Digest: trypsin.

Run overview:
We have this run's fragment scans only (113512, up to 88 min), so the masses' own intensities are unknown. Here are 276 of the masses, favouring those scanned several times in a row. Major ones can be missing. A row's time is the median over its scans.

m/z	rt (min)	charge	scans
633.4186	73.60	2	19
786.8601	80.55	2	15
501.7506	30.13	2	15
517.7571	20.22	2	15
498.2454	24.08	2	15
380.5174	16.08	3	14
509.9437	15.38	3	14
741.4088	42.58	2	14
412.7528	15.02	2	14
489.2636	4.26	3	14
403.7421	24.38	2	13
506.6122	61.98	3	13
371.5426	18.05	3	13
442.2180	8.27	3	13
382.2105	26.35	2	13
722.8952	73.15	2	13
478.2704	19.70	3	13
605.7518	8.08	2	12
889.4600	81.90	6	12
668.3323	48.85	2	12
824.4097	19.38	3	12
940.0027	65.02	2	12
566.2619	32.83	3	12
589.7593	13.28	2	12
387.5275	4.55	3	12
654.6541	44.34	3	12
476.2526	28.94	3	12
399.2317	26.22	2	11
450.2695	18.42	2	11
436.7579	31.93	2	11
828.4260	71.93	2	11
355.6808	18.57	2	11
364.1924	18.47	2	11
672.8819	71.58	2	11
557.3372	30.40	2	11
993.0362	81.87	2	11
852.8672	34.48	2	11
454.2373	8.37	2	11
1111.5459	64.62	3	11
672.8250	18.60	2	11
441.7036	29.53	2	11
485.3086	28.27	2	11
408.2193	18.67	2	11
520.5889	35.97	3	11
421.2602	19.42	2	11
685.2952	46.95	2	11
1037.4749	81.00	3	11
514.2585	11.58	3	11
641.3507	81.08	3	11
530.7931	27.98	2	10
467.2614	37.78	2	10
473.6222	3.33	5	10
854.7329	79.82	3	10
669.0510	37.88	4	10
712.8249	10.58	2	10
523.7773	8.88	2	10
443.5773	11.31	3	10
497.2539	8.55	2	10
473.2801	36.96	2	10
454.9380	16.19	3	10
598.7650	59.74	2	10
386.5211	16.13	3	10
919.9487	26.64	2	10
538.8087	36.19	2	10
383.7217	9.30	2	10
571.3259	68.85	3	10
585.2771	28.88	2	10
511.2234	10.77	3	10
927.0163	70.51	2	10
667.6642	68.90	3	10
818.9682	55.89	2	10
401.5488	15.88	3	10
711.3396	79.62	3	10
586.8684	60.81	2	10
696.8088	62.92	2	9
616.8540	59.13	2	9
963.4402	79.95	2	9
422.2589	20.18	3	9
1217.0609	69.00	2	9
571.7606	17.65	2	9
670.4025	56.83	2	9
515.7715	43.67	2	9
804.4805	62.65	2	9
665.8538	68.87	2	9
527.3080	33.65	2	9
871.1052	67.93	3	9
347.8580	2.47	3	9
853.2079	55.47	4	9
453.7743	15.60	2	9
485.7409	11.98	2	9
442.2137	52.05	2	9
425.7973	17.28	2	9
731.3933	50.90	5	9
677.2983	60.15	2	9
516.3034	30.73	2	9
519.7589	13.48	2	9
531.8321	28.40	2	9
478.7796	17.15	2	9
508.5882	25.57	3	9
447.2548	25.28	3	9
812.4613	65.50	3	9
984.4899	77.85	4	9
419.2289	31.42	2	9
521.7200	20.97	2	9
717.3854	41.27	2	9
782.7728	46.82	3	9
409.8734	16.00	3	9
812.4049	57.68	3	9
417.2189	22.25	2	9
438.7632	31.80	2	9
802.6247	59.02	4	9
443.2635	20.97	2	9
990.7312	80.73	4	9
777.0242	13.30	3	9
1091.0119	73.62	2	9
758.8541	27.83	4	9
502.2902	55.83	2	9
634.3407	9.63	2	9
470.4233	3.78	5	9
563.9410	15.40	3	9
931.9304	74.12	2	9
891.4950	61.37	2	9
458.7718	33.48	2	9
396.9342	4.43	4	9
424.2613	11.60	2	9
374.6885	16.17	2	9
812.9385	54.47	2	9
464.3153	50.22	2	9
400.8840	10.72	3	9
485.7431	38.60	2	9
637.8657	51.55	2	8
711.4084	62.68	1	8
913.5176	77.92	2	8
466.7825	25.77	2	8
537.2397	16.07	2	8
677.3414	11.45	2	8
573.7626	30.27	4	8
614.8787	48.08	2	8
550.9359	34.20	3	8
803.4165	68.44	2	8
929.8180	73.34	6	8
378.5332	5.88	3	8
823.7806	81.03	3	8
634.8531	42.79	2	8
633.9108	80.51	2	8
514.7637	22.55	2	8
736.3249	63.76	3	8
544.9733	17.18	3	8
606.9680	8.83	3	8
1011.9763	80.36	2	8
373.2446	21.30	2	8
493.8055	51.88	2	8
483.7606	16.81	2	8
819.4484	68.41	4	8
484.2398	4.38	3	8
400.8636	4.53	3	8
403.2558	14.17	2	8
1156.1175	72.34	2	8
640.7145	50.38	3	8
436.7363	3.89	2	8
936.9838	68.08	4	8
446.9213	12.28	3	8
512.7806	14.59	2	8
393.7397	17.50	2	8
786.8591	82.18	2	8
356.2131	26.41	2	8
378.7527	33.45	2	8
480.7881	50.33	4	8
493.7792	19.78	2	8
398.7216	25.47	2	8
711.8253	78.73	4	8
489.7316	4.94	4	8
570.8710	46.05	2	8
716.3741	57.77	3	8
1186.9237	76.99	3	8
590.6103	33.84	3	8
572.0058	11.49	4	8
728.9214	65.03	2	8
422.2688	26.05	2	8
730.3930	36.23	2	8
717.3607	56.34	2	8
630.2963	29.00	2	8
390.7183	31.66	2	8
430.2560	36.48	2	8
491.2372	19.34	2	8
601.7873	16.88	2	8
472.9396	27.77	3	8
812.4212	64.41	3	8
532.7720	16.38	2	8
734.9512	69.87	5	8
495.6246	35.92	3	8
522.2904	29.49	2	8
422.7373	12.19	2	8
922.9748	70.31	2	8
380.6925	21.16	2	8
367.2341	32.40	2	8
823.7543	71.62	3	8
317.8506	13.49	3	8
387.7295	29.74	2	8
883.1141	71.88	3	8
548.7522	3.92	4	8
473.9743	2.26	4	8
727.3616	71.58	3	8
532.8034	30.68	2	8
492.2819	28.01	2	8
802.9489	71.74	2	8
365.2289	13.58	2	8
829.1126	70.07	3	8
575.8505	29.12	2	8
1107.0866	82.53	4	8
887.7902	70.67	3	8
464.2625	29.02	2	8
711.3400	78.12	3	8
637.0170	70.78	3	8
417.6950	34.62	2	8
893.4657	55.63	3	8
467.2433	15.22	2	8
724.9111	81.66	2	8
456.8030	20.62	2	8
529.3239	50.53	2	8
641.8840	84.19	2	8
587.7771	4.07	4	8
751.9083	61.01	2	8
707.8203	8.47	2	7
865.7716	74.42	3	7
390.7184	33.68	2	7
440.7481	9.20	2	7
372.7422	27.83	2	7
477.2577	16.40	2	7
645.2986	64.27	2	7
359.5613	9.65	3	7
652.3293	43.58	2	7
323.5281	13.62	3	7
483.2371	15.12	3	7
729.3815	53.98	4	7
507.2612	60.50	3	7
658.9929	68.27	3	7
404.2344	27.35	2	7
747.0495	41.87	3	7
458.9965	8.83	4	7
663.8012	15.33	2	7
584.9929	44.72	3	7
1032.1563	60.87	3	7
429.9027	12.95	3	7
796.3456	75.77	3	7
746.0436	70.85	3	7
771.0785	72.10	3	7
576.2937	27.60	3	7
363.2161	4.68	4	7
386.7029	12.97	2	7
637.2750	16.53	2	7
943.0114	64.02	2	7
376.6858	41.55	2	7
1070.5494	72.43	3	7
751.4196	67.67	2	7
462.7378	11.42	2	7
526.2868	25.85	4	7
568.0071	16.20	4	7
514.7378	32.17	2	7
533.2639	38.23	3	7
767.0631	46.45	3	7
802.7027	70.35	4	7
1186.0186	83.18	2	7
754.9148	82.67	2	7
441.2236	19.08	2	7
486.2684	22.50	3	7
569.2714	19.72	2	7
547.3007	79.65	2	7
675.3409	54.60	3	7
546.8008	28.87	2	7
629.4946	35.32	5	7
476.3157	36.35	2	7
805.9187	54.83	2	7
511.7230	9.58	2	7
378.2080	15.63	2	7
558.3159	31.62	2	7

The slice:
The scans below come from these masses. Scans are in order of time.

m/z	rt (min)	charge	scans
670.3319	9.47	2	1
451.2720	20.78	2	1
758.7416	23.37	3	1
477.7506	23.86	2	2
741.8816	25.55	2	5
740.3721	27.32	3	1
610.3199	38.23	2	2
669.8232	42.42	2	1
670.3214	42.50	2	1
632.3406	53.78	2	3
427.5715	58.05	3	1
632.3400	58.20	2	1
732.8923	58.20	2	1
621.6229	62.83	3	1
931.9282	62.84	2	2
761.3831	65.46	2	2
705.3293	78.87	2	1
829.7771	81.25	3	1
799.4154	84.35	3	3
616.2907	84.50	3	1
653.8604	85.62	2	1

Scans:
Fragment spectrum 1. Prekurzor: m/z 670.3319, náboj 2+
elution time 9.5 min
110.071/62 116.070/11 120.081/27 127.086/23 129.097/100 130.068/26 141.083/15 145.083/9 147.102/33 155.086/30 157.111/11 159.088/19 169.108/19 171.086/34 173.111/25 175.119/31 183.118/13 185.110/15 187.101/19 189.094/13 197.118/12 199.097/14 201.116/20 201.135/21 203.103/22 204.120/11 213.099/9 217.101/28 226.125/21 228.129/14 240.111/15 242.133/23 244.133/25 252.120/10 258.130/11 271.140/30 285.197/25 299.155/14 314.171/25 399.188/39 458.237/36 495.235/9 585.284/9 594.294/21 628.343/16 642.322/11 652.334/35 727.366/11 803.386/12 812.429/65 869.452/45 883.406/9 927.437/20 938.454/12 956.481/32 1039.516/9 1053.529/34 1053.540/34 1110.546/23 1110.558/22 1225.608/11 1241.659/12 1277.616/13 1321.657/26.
Peak labels: 175.119 y1, 458.237 y4, 628.343 y6, 812.429 y8, 869.452 y9, 956.481 y10, 1053.529 y11, 1110.558 y12
Suggested sequence: GTAGPSGPSGLPGER
Confidence: confident
Alternative assignments: nothing close

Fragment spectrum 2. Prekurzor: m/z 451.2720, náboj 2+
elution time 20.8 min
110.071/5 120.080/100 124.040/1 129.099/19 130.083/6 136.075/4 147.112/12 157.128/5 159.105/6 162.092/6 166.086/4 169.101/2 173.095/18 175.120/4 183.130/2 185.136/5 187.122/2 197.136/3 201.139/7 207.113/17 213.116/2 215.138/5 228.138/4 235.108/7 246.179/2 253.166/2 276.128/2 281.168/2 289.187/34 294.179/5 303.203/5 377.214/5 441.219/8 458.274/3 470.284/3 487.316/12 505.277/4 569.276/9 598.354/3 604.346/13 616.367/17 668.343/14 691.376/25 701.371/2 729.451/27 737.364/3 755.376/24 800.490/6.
Peak labels: 147.112 y1, 246.179 y2, 303.203 y3, 487.316 y5, 616.367 y6, 729.451 y7, 800.490 y8, 173.095 b2, 598.354 y6-H2O
Suggested sequence: TALEIAGVK
Confidence: confident
Alternative assignments: nothing close
Probable co-eluting peptide: FSVQM[+15.9949]FK/2 at m/z 451.73, with 235.108 b2, 294.179 y2, 441.219 y3, 569.276 y4, 668.343 y5, 755.376 y6

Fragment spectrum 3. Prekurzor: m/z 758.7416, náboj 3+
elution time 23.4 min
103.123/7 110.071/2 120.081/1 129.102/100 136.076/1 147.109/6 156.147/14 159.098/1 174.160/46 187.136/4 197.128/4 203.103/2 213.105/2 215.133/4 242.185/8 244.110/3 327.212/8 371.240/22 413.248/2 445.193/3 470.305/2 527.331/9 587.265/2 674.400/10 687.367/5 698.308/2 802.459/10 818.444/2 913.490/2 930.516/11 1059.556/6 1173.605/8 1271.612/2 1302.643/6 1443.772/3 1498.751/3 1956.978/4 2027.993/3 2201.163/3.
Peak labels: 371.240 y3, 470.305 y4, 527.331 y5, 674.400 y6, 802.459 y7, 930.516 y8, 1059.556 y9, 1173.605 y10, 1302.643 y11, 913.490 y8-NH3, 1498.751 y13-H2O, 197.128 b2-H2O, 120.081 immonium F
Suggested sequence: TLISWRLTENEQQFGVPVR isolated at M+1
Confidence: confident
Alternative assignments: nothing close

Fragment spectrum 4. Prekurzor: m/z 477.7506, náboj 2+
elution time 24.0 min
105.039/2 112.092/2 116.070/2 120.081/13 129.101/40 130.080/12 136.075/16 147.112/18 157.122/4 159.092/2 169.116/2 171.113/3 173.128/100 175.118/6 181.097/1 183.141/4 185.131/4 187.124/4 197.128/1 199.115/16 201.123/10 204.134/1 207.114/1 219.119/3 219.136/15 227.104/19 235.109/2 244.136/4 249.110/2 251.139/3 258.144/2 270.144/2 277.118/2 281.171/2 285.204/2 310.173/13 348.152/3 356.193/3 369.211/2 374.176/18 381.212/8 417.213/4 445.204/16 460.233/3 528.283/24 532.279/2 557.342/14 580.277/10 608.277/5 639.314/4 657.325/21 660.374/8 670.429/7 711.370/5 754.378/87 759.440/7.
Peak labels: 147.112 y1, 310.173 y2, 381.212 y3, 528.283 y4, 657.325 y5, 754.378 y6, 201.123 b2, 129.101 y1-H2O, 639.314 y5-H2O, 173.128 a2, 207.114 int(AY-CO), 227.104 int(PE), 235.109 int(AY), 277.118 int(EF), 348.152 int(EFA), 445.204 int(PEFA), 120.081 immonium F, 136.075 immonium Y
Suggested sequence: SIPEFAYK
Confidence: confident
Alternative assignments: nothing close

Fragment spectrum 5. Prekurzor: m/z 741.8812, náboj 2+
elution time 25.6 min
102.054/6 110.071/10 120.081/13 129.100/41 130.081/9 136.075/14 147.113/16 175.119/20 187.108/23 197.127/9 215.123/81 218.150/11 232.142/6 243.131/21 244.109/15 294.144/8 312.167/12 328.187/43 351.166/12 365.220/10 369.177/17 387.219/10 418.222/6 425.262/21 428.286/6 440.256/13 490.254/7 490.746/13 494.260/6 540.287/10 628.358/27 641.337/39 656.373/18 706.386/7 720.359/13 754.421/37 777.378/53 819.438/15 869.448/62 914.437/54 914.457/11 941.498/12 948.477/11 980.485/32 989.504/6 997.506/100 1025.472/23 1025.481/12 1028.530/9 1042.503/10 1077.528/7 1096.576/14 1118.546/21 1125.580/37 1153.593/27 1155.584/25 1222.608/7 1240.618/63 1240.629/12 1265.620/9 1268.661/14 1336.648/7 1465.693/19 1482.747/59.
Peak labels: 147.113 y1, 218.150 y2, 365.220 y3, 494.260 y4, 720.359 y6, 777.378 y7, 914.437 y8, 1042.503 y9, 1155.584 y10, 1268.661 y11, 328.187 b3, 706.386 b6, 989.504 b9, 1118.546 b10, 1265.620 b11, 1336.648 b12, 1025.472 y9-NH3, 187.108 a2, 102.054 immonium E, 110.071 immonium H, 120.081 immonium F
Suggested sequence: DVLLQHGPEEFAK
Confidence: confident
Alternative assignments: nothing close

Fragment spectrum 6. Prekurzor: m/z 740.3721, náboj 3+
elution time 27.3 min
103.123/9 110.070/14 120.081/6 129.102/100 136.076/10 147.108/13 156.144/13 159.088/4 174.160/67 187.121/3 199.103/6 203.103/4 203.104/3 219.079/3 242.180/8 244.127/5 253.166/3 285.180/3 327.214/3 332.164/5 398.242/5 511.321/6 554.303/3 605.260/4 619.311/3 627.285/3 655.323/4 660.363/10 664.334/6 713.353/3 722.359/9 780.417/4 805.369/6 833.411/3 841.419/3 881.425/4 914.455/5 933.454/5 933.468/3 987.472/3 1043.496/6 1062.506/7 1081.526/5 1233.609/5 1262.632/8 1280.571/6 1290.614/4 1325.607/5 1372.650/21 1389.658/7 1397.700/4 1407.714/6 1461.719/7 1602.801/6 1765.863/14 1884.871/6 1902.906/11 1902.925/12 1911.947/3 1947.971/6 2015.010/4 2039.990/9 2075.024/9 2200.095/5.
Peak labels: 805.369 y7, 933.468 y8, 1062.506 y9, 1602.801 y14, 1765.863 y15, 1902.925 y16, 203.103 b2, 129.102 y1-H2O, 110.070 immonium H, 136.076 immonium Y
Suggested sequence: TTLHYALNELEKDSEQQAK isolated at M+1
Confidence: confident
Alternative assignments: nothing close

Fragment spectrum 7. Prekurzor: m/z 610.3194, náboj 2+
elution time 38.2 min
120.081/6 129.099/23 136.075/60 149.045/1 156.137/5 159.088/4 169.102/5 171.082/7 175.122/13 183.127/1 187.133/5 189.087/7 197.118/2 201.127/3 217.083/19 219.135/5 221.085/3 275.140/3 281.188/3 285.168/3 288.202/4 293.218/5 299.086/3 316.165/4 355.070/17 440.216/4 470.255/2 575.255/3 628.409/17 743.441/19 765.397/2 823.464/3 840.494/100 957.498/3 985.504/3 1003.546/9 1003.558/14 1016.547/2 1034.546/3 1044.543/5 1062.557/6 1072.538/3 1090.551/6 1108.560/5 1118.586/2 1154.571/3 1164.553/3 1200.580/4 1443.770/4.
Peak labels: 175.122 y1, 288.202 y2, 628.409 y5, 743.441 y6, 840.494 y7, 1003.558 y8, 1118.586 y9, 217.083 b2, 823.464 y7-NH3, 189.087 a2, 440.216 int(PDNL), 136.075 immonium Y
Suggested sequence: TDYPDNLILR
Confidence: confident
Alternative assignments: nothing close

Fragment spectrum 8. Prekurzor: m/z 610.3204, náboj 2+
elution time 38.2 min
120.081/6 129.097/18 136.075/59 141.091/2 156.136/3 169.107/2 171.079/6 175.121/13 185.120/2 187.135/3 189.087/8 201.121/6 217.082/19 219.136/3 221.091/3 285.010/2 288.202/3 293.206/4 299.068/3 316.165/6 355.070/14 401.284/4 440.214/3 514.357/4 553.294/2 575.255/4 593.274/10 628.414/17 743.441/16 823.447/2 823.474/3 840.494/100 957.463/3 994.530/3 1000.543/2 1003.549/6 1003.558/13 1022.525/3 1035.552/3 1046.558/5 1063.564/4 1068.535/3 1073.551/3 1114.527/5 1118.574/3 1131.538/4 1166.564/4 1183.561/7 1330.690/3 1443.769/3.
Same precursor as scan 7 and at about the same time. The peaks in common include scan 7's b2, y1, y2, y5, y6, y7, y8 and y9.
Peak labels: 175.121 y1, 288.202 y2, 401.284 y3, 628.414 y5, 743.441 y6, 840.494 y7, 1003.558 y8, 1118.574 y9, 217.082 b2, 823.474 y7-NH3, 189.087 a2, 440.214 int(PDNL), 553.294 int(PDNLI), 136.075 immonium Y
Suggested sequence: TDYPDNLILR
Confidence: confident
Alternative assignments: nothing close

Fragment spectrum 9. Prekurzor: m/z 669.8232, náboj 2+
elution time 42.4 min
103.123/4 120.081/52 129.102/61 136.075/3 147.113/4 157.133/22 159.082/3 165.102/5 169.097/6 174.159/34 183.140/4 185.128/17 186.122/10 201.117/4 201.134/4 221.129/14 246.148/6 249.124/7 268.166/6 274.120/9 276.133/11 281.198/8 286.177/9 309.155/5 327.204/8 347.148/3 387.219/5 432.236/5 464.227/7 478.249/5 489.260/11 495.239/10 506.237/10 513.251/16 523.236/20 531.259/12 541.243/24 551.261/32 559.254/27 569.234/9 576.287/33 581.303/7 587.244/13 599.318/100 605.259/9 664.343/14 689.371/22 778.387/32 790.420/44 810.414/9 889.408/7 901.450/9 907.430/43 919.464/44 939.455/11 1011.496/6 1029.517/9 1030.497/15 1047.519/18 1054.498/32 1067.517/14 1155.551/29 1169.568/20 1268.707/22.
Peak labels: 432.236 y3, 489.260 y4, 576.287 y5, 689.371 y6, 790.420 y7, 919.464 y8, 1047.519 y9, 559.254 y5-NH3, 901.450 y8-H2O, 1029.517 y9-H2O, 1030.497 y9-NH3, 274.120 b3-H2O, 889.408 b9-H2O, 120.081 immonium F
Suggested sequence: GSFQETLSGWAR
Confidence: confident
Alternative assignments: nothing close

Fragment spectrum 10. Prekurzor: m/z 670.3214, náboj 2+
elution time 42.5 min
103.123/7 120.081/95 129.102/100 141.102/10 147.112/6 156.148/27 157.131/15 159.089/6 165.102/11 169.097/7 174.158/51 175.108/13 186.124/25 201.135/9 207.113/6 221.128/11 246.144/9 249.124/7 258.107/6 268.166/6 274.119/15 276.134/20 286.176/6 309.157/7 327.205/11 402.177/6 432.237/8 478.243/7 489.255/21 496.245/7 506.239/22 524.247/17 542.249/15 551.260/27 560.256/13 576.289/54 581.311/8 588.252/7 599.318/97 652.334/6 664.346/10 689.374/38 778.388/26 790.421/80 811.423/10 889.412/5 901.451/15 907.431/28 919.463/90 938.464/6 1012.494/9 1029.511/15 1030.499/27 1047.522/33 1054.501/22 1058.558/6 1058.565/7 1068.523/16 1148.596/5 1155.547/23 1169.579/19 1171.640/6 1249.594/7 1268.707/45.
Peak labels: 432.237 y3, 489.255 y4, 576.289 y5, 689.374 y6, 790.421 y7, 919.463 y8, 1047.522 y9, 901.451 y8-H2O, 1029.511 y9-H2O, 1030.499 y9-NH3, 274.119 b3-H2O, 402.177 b4-H2O, 889.412 b9-H2O, 120.081 immonium F
Suggested sequence: GSFQETLSGWAR isolated at M+1
Confidence: fairly confident
Alternative assignments: nothing close

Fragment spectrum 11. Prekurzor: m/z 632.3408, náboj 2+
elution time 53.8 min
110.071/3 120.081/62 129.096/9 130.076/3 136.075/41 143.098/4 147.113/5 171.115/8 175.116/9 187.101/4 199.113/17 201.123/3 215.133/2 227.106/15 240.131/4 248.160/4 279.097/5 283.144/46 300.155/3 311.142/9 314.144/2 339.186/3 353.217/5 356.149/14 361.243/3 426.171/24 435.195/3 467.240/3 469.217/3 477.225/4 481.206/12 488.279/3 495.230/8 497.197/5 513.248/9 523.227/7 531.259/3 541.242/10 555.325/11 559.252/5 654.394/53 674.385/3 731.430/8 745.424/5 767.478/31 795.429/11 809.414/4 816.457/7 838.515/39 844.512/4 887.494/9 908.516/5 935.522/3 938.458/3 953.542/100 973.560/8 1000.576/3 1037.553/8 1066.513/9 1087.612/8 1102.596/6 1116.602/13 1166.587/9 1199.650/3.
Peak labels: 175.116 y1, 555.325 y5, 654.394 y6, 767.478 y7, 838.515 y8, 953.542 y9, 1116.602 y10, 311.142 b2, 426.171 b3, 935.522 y9-H2O, 283.144 a2, 279.097 int(YD), 300.155 int(DAI), 120.081 immonium F, 136.075 immonium Y
Suggested sequence: FYDAIVN[-17.0265]ALVR
Confidence: leaning
Alternative assignments: nothing close

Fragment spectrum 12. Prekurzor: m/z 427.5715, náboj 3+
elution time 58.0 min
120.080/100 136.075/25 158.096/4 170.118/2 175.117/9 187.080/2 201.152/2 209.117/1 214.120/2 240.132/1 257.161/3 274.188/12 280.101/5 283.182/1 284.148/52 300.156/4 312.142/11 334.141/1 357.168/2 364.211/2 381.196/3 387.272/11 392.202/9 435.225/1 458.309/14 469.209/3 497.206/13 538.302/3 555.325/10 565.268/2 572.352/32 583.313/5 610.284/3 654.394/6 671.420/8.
Peak labels: 175.117 y1, 274.188 y2, 387.272 y3, 458.309 y4, 572.352 y5, 671.420 y6, 497.206 b4, 610.284 b5, 257.161 y2-NH3, 555.325 y5-NH3, 654.394 y6-NH3, 469.209 a4, 214.120 int(VN), 300.156 int(DAI), 120.080 immonium F, 136.075 immonium Y
Suggested sequence: FYDAIVNALVR
Confidence: confident
Alternative assignments: nothing close

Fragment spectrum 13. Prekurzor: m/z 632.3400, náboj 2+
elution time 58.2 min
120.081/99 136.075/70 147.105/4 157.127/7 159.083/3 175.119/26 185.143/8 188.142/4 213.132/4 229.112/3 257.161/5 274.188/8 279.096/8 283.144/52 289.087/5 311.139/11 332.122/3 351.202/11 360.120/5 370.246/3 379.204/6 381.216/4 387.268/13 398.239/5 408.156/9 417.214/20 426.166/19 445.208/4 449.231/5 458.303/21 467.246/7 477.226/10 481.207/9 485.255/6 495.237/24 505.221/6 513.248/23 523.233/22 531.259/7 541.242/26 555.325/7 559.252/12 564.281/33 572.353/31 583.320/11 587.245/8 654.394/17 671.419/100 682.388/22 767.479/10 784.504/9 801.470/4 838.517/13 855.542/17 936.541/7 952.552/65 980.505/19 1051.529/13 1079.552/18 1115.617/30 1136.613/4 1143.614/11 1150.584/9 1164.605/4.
Peak labels: nothing assigned
Suggested sequence: no reliable match

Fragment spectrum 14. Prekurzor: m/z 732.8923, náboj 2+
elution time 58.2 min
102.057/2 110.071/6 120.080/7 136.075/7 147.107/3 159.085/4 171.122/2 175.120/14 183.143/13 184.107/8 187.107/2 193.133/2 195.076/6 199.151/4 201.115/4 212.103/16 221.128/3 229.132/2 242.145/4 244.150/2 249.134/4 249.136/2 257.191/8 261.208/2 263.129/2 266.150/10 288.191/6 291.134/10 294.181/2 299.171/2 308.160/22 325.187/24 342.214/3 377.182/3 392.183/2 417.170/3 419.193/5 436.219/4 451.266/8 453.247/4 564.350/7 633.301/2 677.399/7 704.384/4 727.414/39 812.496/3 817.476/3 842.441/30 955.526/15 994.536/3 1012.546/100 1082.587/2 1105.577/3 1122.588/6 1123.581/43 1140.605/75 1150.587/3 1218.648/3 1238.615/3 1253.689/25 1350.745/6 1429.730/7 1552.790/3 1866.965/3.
Peak labels: 175.120 y1, 451.266 y3, 564.350 y4, 727.414 y5, 842.441 y6, 955.526 y7, 1012.546 y8, 1140.605 y9, 1253.689 y10, 1350.745 y11, 212.103 b2, 325.187 b3, 453.247 b4, 994.536 y8-H2O, 1122.588 y9-H2O, 1123.581 y9-NH3, 195.076 b2-NH3, 308.160 b3-NH3, 436.219 b4-NH3, 184.107 a2, 299.171 int(LQG), 392.183 int(LDY), 136.075 immonium Y
Suggested sequence: NPLQGLDYLYIR
Confidence: fairly confident
Alternative assignments: nothing close

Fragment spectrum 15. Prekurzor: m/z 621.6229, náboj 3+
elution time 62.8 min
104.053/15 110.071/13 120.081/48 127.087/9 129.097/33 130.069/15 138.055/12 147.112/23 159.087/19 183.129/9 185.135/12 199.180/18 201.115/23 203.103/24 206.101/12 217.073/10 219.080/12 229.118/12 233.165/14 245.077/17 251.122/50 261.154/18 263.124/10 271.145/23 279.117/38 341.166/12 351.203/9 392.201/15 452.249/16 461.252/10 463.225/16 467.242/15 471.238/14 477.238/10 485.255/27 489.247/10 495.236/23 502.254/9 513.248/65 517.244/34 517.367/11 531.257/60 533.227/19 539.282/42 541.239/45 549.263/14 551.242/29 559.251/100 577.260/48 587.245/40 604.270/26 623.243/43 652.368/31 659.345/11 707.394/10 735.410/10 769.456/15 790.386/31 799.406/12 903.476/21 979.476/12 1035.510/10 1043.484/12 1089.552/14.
Peak labels: 147.112 y1, 351.203 y3, 452.249 y4, 539.282 y5, 652.368 y6, 799.406 y7, 1043.484 y9, 279.117 b2, 392.201 b3, 735.410 y7-CH4SO, 979.476 y9-CH4SO, 251.122 a2, 104.053 immonium M, 120.081 immonium F
Suggested sequence: MFILDEADEM[+15.9949]LSTGFK
Confidence: confident
Alternative assignments: nothing close

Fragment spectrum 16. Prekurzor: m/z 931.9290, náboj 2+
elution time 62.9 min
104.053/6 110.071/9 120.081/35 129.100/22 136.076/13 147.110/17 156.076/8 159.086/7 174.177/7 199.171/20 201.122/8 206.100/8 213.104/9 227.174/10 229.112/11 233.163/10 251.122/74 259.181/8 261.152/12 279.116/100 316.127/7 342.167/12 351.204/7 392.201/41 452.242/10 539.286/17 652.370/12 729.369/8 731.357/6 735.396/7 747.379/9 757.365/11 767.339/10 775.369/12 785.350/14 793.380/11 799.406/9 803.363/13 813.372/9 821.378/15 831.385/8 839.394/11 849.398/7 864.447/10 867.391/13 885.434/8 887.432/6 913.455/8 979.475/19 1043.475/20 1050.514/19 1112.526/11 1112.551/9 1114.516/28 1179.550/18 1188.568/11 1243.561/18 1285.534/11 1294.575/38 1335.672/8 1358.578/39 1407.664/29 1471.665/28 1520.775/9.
Same neutral mass as scan 15, in a different charge state and at about the same time. Recurring here: that scan's b2, b3, y1, y3, y5, y6, y7 and y9.
Peak labels: 147.110 y1, 351.204 y3, 539.286 y5, 652.370 y6, 799.406 y7, 1043.475 y9, 1114.516 y10, 1243.561 y11, 1358.578 y12, 1471.665 y13, 279.116 b2, 392.201 b3, 864.447 y8-CH4SO, 979.475 y9-CH4SO, 1050.514 y10-CH4SO, 1179.550 y11-CH4SO, 1407.664 y13-CH4SO, 731.357 b6-H2O, 251.122 a2, 201.122 int(LS), 227.174 int(IL), 104.053 immonium M, 120.081 immonium F
Suggested sequence: MFILDEADEM[+15.9949]LSTGFK
Confidence: confident
Alternative assignments: nothing close

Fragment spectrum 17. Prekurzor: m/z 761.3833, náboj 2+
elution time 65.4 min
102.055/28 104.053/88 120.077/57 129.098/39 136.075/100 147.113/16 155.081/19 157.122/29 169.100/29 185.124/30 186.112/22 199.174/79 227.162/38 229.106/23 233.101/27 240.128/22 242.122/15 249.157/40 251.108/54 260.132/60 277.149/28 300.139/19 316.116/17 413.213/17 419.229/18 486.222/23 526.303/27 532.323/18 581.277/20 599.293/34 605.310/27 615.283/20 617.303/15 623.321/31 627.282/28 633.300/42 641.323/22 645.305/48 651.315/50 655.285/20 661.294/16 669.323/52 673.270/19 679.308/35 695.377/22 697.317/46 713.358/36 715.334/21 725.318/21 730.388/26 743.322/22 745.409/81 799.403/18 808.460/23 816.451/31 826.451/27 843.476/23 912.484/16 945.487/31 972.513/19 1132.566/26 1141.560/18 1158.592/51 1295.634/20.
Peak labels: 251.108 y2, 679.308 y6, 526.303 b5, 730.388 b7, 843.476 b8, 972.513 b9, 1158.592 b11, 102.055 y1-H2O, 233.101 y2-H2O, 661.294 y6-H2O, 713.358 b7-NH3, 826.451 b8-NH3, 1141.560 b11-NH3, 316.116 int(EEG), 104.053 immonium M
Suggested sequence: IINNAFGIEEGLMT
Confidence: fairly confident
Alternative assignments: nothing close

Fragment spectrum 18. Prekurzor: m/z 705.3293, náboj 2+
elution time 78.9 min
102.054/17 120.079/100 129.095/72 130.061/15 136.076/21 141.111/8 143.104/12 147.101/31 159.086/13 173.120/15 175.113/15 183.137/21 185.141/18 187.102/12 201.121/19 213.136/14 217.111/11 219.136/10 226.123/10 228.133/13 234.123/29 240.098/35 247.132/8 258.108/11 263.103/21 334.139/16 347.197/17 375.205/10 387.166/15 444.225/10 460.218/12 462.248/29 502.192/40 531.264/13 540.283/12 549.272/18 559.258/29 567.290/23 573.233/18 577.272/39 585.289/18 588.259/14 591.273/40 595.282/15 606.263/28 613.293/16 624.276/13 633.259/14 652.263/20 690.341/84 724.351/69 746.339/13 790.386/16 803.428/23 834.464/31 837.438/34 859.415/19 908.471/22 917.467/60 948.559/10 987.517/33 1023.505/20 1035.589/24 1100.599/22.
Peak labels: 462.248 y4, 577.272 y5, 724.351 y6, 837.438 y7, 908.471 y8, 1023.505 y9, 240.098 b2, 387.166 b3, 502.192 b4, 573.233 b5, 334.139 int(FDA), 120.079 immonium F
Suggested sequence: [-17.0265]-QQFDAIFDSLDK
Confidence: fairly confident
Alternative assignments: nothing close
Probable co-eluting peptide: IKPGM[+15.9949]TLTEIVNIVEDATR/3 at m/z 706.05, with 591.273 y5, 690.341 y6, 803.428 y7, 917.467 y8, 987.517 b9, 1100.599 b10

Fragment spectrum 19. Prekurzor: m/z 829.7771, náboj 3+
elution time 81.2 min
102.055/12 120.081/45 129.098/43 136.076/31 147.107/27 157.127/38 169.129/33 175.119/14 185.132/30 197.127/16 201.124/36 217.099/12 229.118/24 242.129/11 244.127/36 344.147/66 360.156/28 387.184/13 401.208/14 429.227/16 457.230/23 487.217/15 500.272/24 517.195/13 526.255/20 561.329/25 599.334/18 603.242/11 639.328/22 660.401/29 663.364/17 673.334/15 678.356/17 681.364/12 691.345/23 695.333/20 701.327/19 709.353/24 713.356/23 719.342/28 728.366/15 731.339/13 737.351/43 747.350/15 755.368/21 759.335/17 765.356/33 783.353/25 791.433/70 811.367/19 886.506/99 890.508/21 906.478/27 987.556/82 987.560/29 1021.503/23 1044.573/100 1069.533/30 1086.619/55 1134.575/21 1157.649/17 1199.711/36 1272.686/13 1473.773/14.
Peak labels: 561.329 y5, 660.401 y6, 791.433 y7, 890.508 y8, 987.556 y9, 1044.573 y10, 1157.649 y11, 1272.686 y12, 1473.773 y15, 201.124 b2, 728.366 y15-H2O++, 1134.575 y23-H2O++, 102.055 immonium E
Suggested sequence: SITDVVN[+0.9840]IGIGGSDLGPVMVTEALK isolated at M+1
Confidence: tentative
Alternative assignments: SITDVVNIGIGGSDLGPVMVTEALK isolated at M+2 (tentative)
The extra dalton could be deamidation or an isotope peak.

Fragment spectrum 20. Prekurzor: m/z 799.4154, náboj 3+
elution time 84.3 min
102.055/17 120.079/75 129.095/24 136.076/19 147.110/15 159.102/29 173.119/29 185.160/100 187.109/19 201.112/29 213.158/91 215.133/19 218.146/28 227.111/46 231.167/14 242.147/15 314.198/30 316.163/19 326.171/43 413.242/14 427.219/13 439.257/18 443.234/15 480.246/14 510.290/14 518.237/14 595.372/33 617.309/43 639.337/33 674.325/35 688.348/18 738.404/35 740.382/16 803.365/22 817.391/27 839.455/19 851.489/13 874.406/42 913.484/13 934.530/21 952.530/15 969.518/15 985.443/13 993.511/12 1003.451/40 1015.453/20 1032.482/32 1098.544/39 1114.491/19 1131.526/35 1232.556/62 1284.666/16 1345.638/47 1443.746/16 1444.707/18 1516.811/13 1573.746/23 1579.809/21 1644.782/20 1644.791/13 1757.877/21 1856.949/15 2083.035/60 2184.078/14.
Peak labels: 218.146 y2, 480.246 y4, 617.309 y5, 674.325 y6, 803.365 y7, 874.406 y8, 1003.451 y9, 1131.526 y10, 1232.556 y11, 1345.638 y12, 1444.707 y13, 1573.746 y14, 1644.782 y15, 1757.877 y16, 1856.949 y17, 993.511 y18++, 2083.035 y19, 2184.078 y20, 213.158 b2, 952.530 b9, 985.443 y9-H2O, 1114.491 y10-NH3, 934.530 b9-H2O, 326.171 int(PEV), 413.242 int(EVLA), 427.219 int(TPEV), 439.257 int(PEVL), 510.290 int(PEVLA), 639.337 int(PEVLAE), 102.055 immonium E, 120.079 immonium F
Suggested sequence: VLTPEVLAEVITQEAEGHFDAK
Confidence: confident
Alternative assignments: nothing close

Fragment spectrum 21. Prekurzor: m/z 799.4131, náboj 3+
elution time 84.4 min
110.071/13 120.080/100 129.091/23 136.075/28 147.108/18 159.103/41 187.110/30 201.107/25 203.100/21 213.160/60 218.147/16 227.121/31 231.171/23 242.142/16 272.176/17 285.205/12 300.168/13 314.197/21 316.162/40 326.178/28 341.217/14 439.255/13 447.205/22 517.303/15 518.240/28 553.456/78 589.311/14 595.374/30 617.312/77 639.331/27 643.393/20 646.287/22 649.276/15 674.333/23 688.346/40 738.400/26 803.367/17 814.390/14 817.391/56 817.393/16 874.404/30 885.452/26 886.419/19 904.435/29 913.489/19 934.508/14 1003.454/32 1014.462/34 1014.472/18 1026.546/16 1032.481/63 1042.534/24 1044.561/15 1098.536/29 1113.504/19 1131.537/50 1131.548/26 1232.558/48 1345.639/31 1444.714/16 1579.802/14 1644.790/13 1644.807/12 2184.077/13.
The same precursor as scan 20 and at about the same time. The peaks in common include scan 20's y7, y8, y9, y11, y12, y13, y15 and y20.
Peak labels: 218.147 y2, 617.312 y5, 674.333 y6, 803.367 y7, 874.404 y8, 1003.454 y9, 1232.558 y11, 1345.639 y12, 1444.714 y13, 1644.790 y15, 2184.077 y20, 213.160 b2, 1113.504 y10-H2O, 814.390 y15-NH3++, 934.508 b9-H2O, 439.255 int(PEVL), 639.331 int(PEVLAE), 110.071 immonium H, 120.080 immonium F
Suggested sequence: VLTPEVLAEVITQEAEGHFDAK
Confidence: confident
Alternative assignments: nothing close

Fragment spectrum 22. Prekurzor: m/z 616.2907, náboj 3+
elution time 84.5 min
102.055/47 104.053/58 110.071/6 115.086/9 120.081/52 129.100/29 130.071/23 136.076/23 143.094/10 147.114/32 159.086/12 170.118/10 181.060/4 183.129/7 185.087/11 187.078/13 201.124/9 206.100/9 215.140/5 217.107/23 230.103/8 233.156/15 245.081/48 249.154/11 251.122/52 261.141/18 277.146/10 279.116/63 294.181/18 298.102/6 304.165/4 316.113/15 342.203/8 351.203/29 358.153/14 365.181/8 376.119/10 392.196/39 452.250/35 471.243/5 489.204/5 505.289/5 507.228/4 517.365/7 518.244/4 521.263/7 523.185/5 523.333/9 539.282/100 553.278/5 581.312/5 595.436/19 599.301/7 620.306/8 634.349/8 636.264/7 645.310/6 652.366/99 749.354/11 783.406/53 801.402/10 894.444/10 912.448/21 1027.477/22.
Against scan 16, the neutral mass is about 15.99 Da lighter. The peaks in common include that scan's b2, b3, y1, y3, y5 and y6. Moved by the same mass: that scan's y7 to 783.406, y9 to 1027.477.
Peak labels: 147.114 y1, 294.181 y2, 351.203 y3, 452.250 y4, 539.282 y5, 652.366 y6, 783.406 y7, 912.448 y8, 1027.477 y9, 279.116 b2, 392.196 b3, 505.289 b4, 620.306 b5, 749.354 b6, 261.141 y5-H2O++, 894.444 y8-H2O, 251.122 a2, 201.124 int(LS), 298.102 int(DEA-H2O), 316.113 int(DEA), 342.203 int(ILD), 376.119 int(DEM), 471.243 int(ILDE), 489.204 int(DEML), 102.055 immonium E, 104.053 immonium M, 120.081 immonium F
Suggested sequence: MFILDEADEMLSTGFK
Confidence: confident
Alternative assignments: nothing close

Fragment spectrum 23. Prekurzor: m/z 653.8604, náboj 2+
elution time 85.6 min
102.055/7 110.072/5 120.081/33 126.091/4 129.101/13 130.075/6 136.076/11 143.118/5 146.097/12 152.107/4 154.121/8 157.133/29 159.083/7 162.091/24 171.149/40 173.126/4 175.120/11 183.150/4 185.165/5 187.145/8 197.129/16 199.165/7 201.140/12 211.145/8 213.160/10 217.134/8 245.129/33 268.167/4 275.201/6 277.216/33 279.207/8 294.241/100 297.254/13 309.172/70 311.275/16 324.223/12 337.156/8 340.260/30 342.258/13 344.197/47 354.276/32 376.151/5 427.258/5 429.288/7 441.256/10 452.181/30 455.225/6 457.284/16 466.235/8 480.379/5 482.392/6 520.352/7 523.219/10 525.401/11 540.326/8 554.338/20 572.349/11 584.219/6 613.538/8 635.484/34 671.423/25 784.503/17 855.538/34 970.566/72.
Against scan 12, the neutral mass is about 26.01 Da heavier. The peaks in common include scan 12's y1, y5 and y6. Moved by the same mass: scan 12's b4 to 523.219.
Peak labels: 175.120 y1, 572.349 y5, 671.423 y6, 784.503 y7, 855.538 y8, 970.566 y9, 337.156 b2, 452.181 b3, 523.219 b4, 146.097 a1, 120.081 immonium F, 136.076 immonium Y
Suggested sequence: [+26.0157]-FYDAIVNALVR
Confidence: leaning
Alternative assignments: nothing close

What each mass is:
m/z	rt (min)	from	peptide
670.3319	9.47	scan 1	GTAGPSGPSGLPGER
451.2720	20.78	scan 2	TALEIAGVK
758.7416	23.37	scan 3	TLISWRLTENEQQFGVPVR isolated at M+1
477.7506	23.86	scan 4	SIPEFAYK
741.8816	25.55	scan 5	DVLLQHGPEEFAK
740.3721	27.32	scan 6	TTLHYALNELEKDSEQQAK isolated at M+1
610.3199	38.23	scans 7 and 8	TDYPDNLILR
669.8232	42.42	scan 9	GSFQETLSGWAR
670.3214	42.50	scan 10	GSFQETLSGWAR isolated at M+1
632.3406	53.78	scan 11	FYDAIVN[-17.0265]ALVR (uncertain)
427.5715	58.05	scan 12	FYDAIVNALVR
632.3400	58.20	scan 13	unknown
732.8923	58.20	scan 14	NPLQGLDYLYIR
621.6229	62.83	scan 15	MFILDEADEM[+15.9949]LSTGFK
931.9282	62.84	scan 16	MFILDEADEM[+15.9949]LSTGFK
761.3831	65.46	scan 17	IINNAFGIEEGLMT
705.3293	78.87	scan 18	[-17.0265]-QQFDAIFDSLDK
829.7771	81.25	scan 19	SITDVVN[+0.9840]IGIGGSDLGPVMVTEALK isolated at M+1 (uncertain)
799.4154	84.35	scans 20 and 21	VLTPEVLAEVITQEAEGHFDAK
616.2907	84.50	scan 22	MFILDEADEMLSTGFK
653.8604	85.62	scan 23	[+26.0157]-FYDAIVNALVR (uncertain)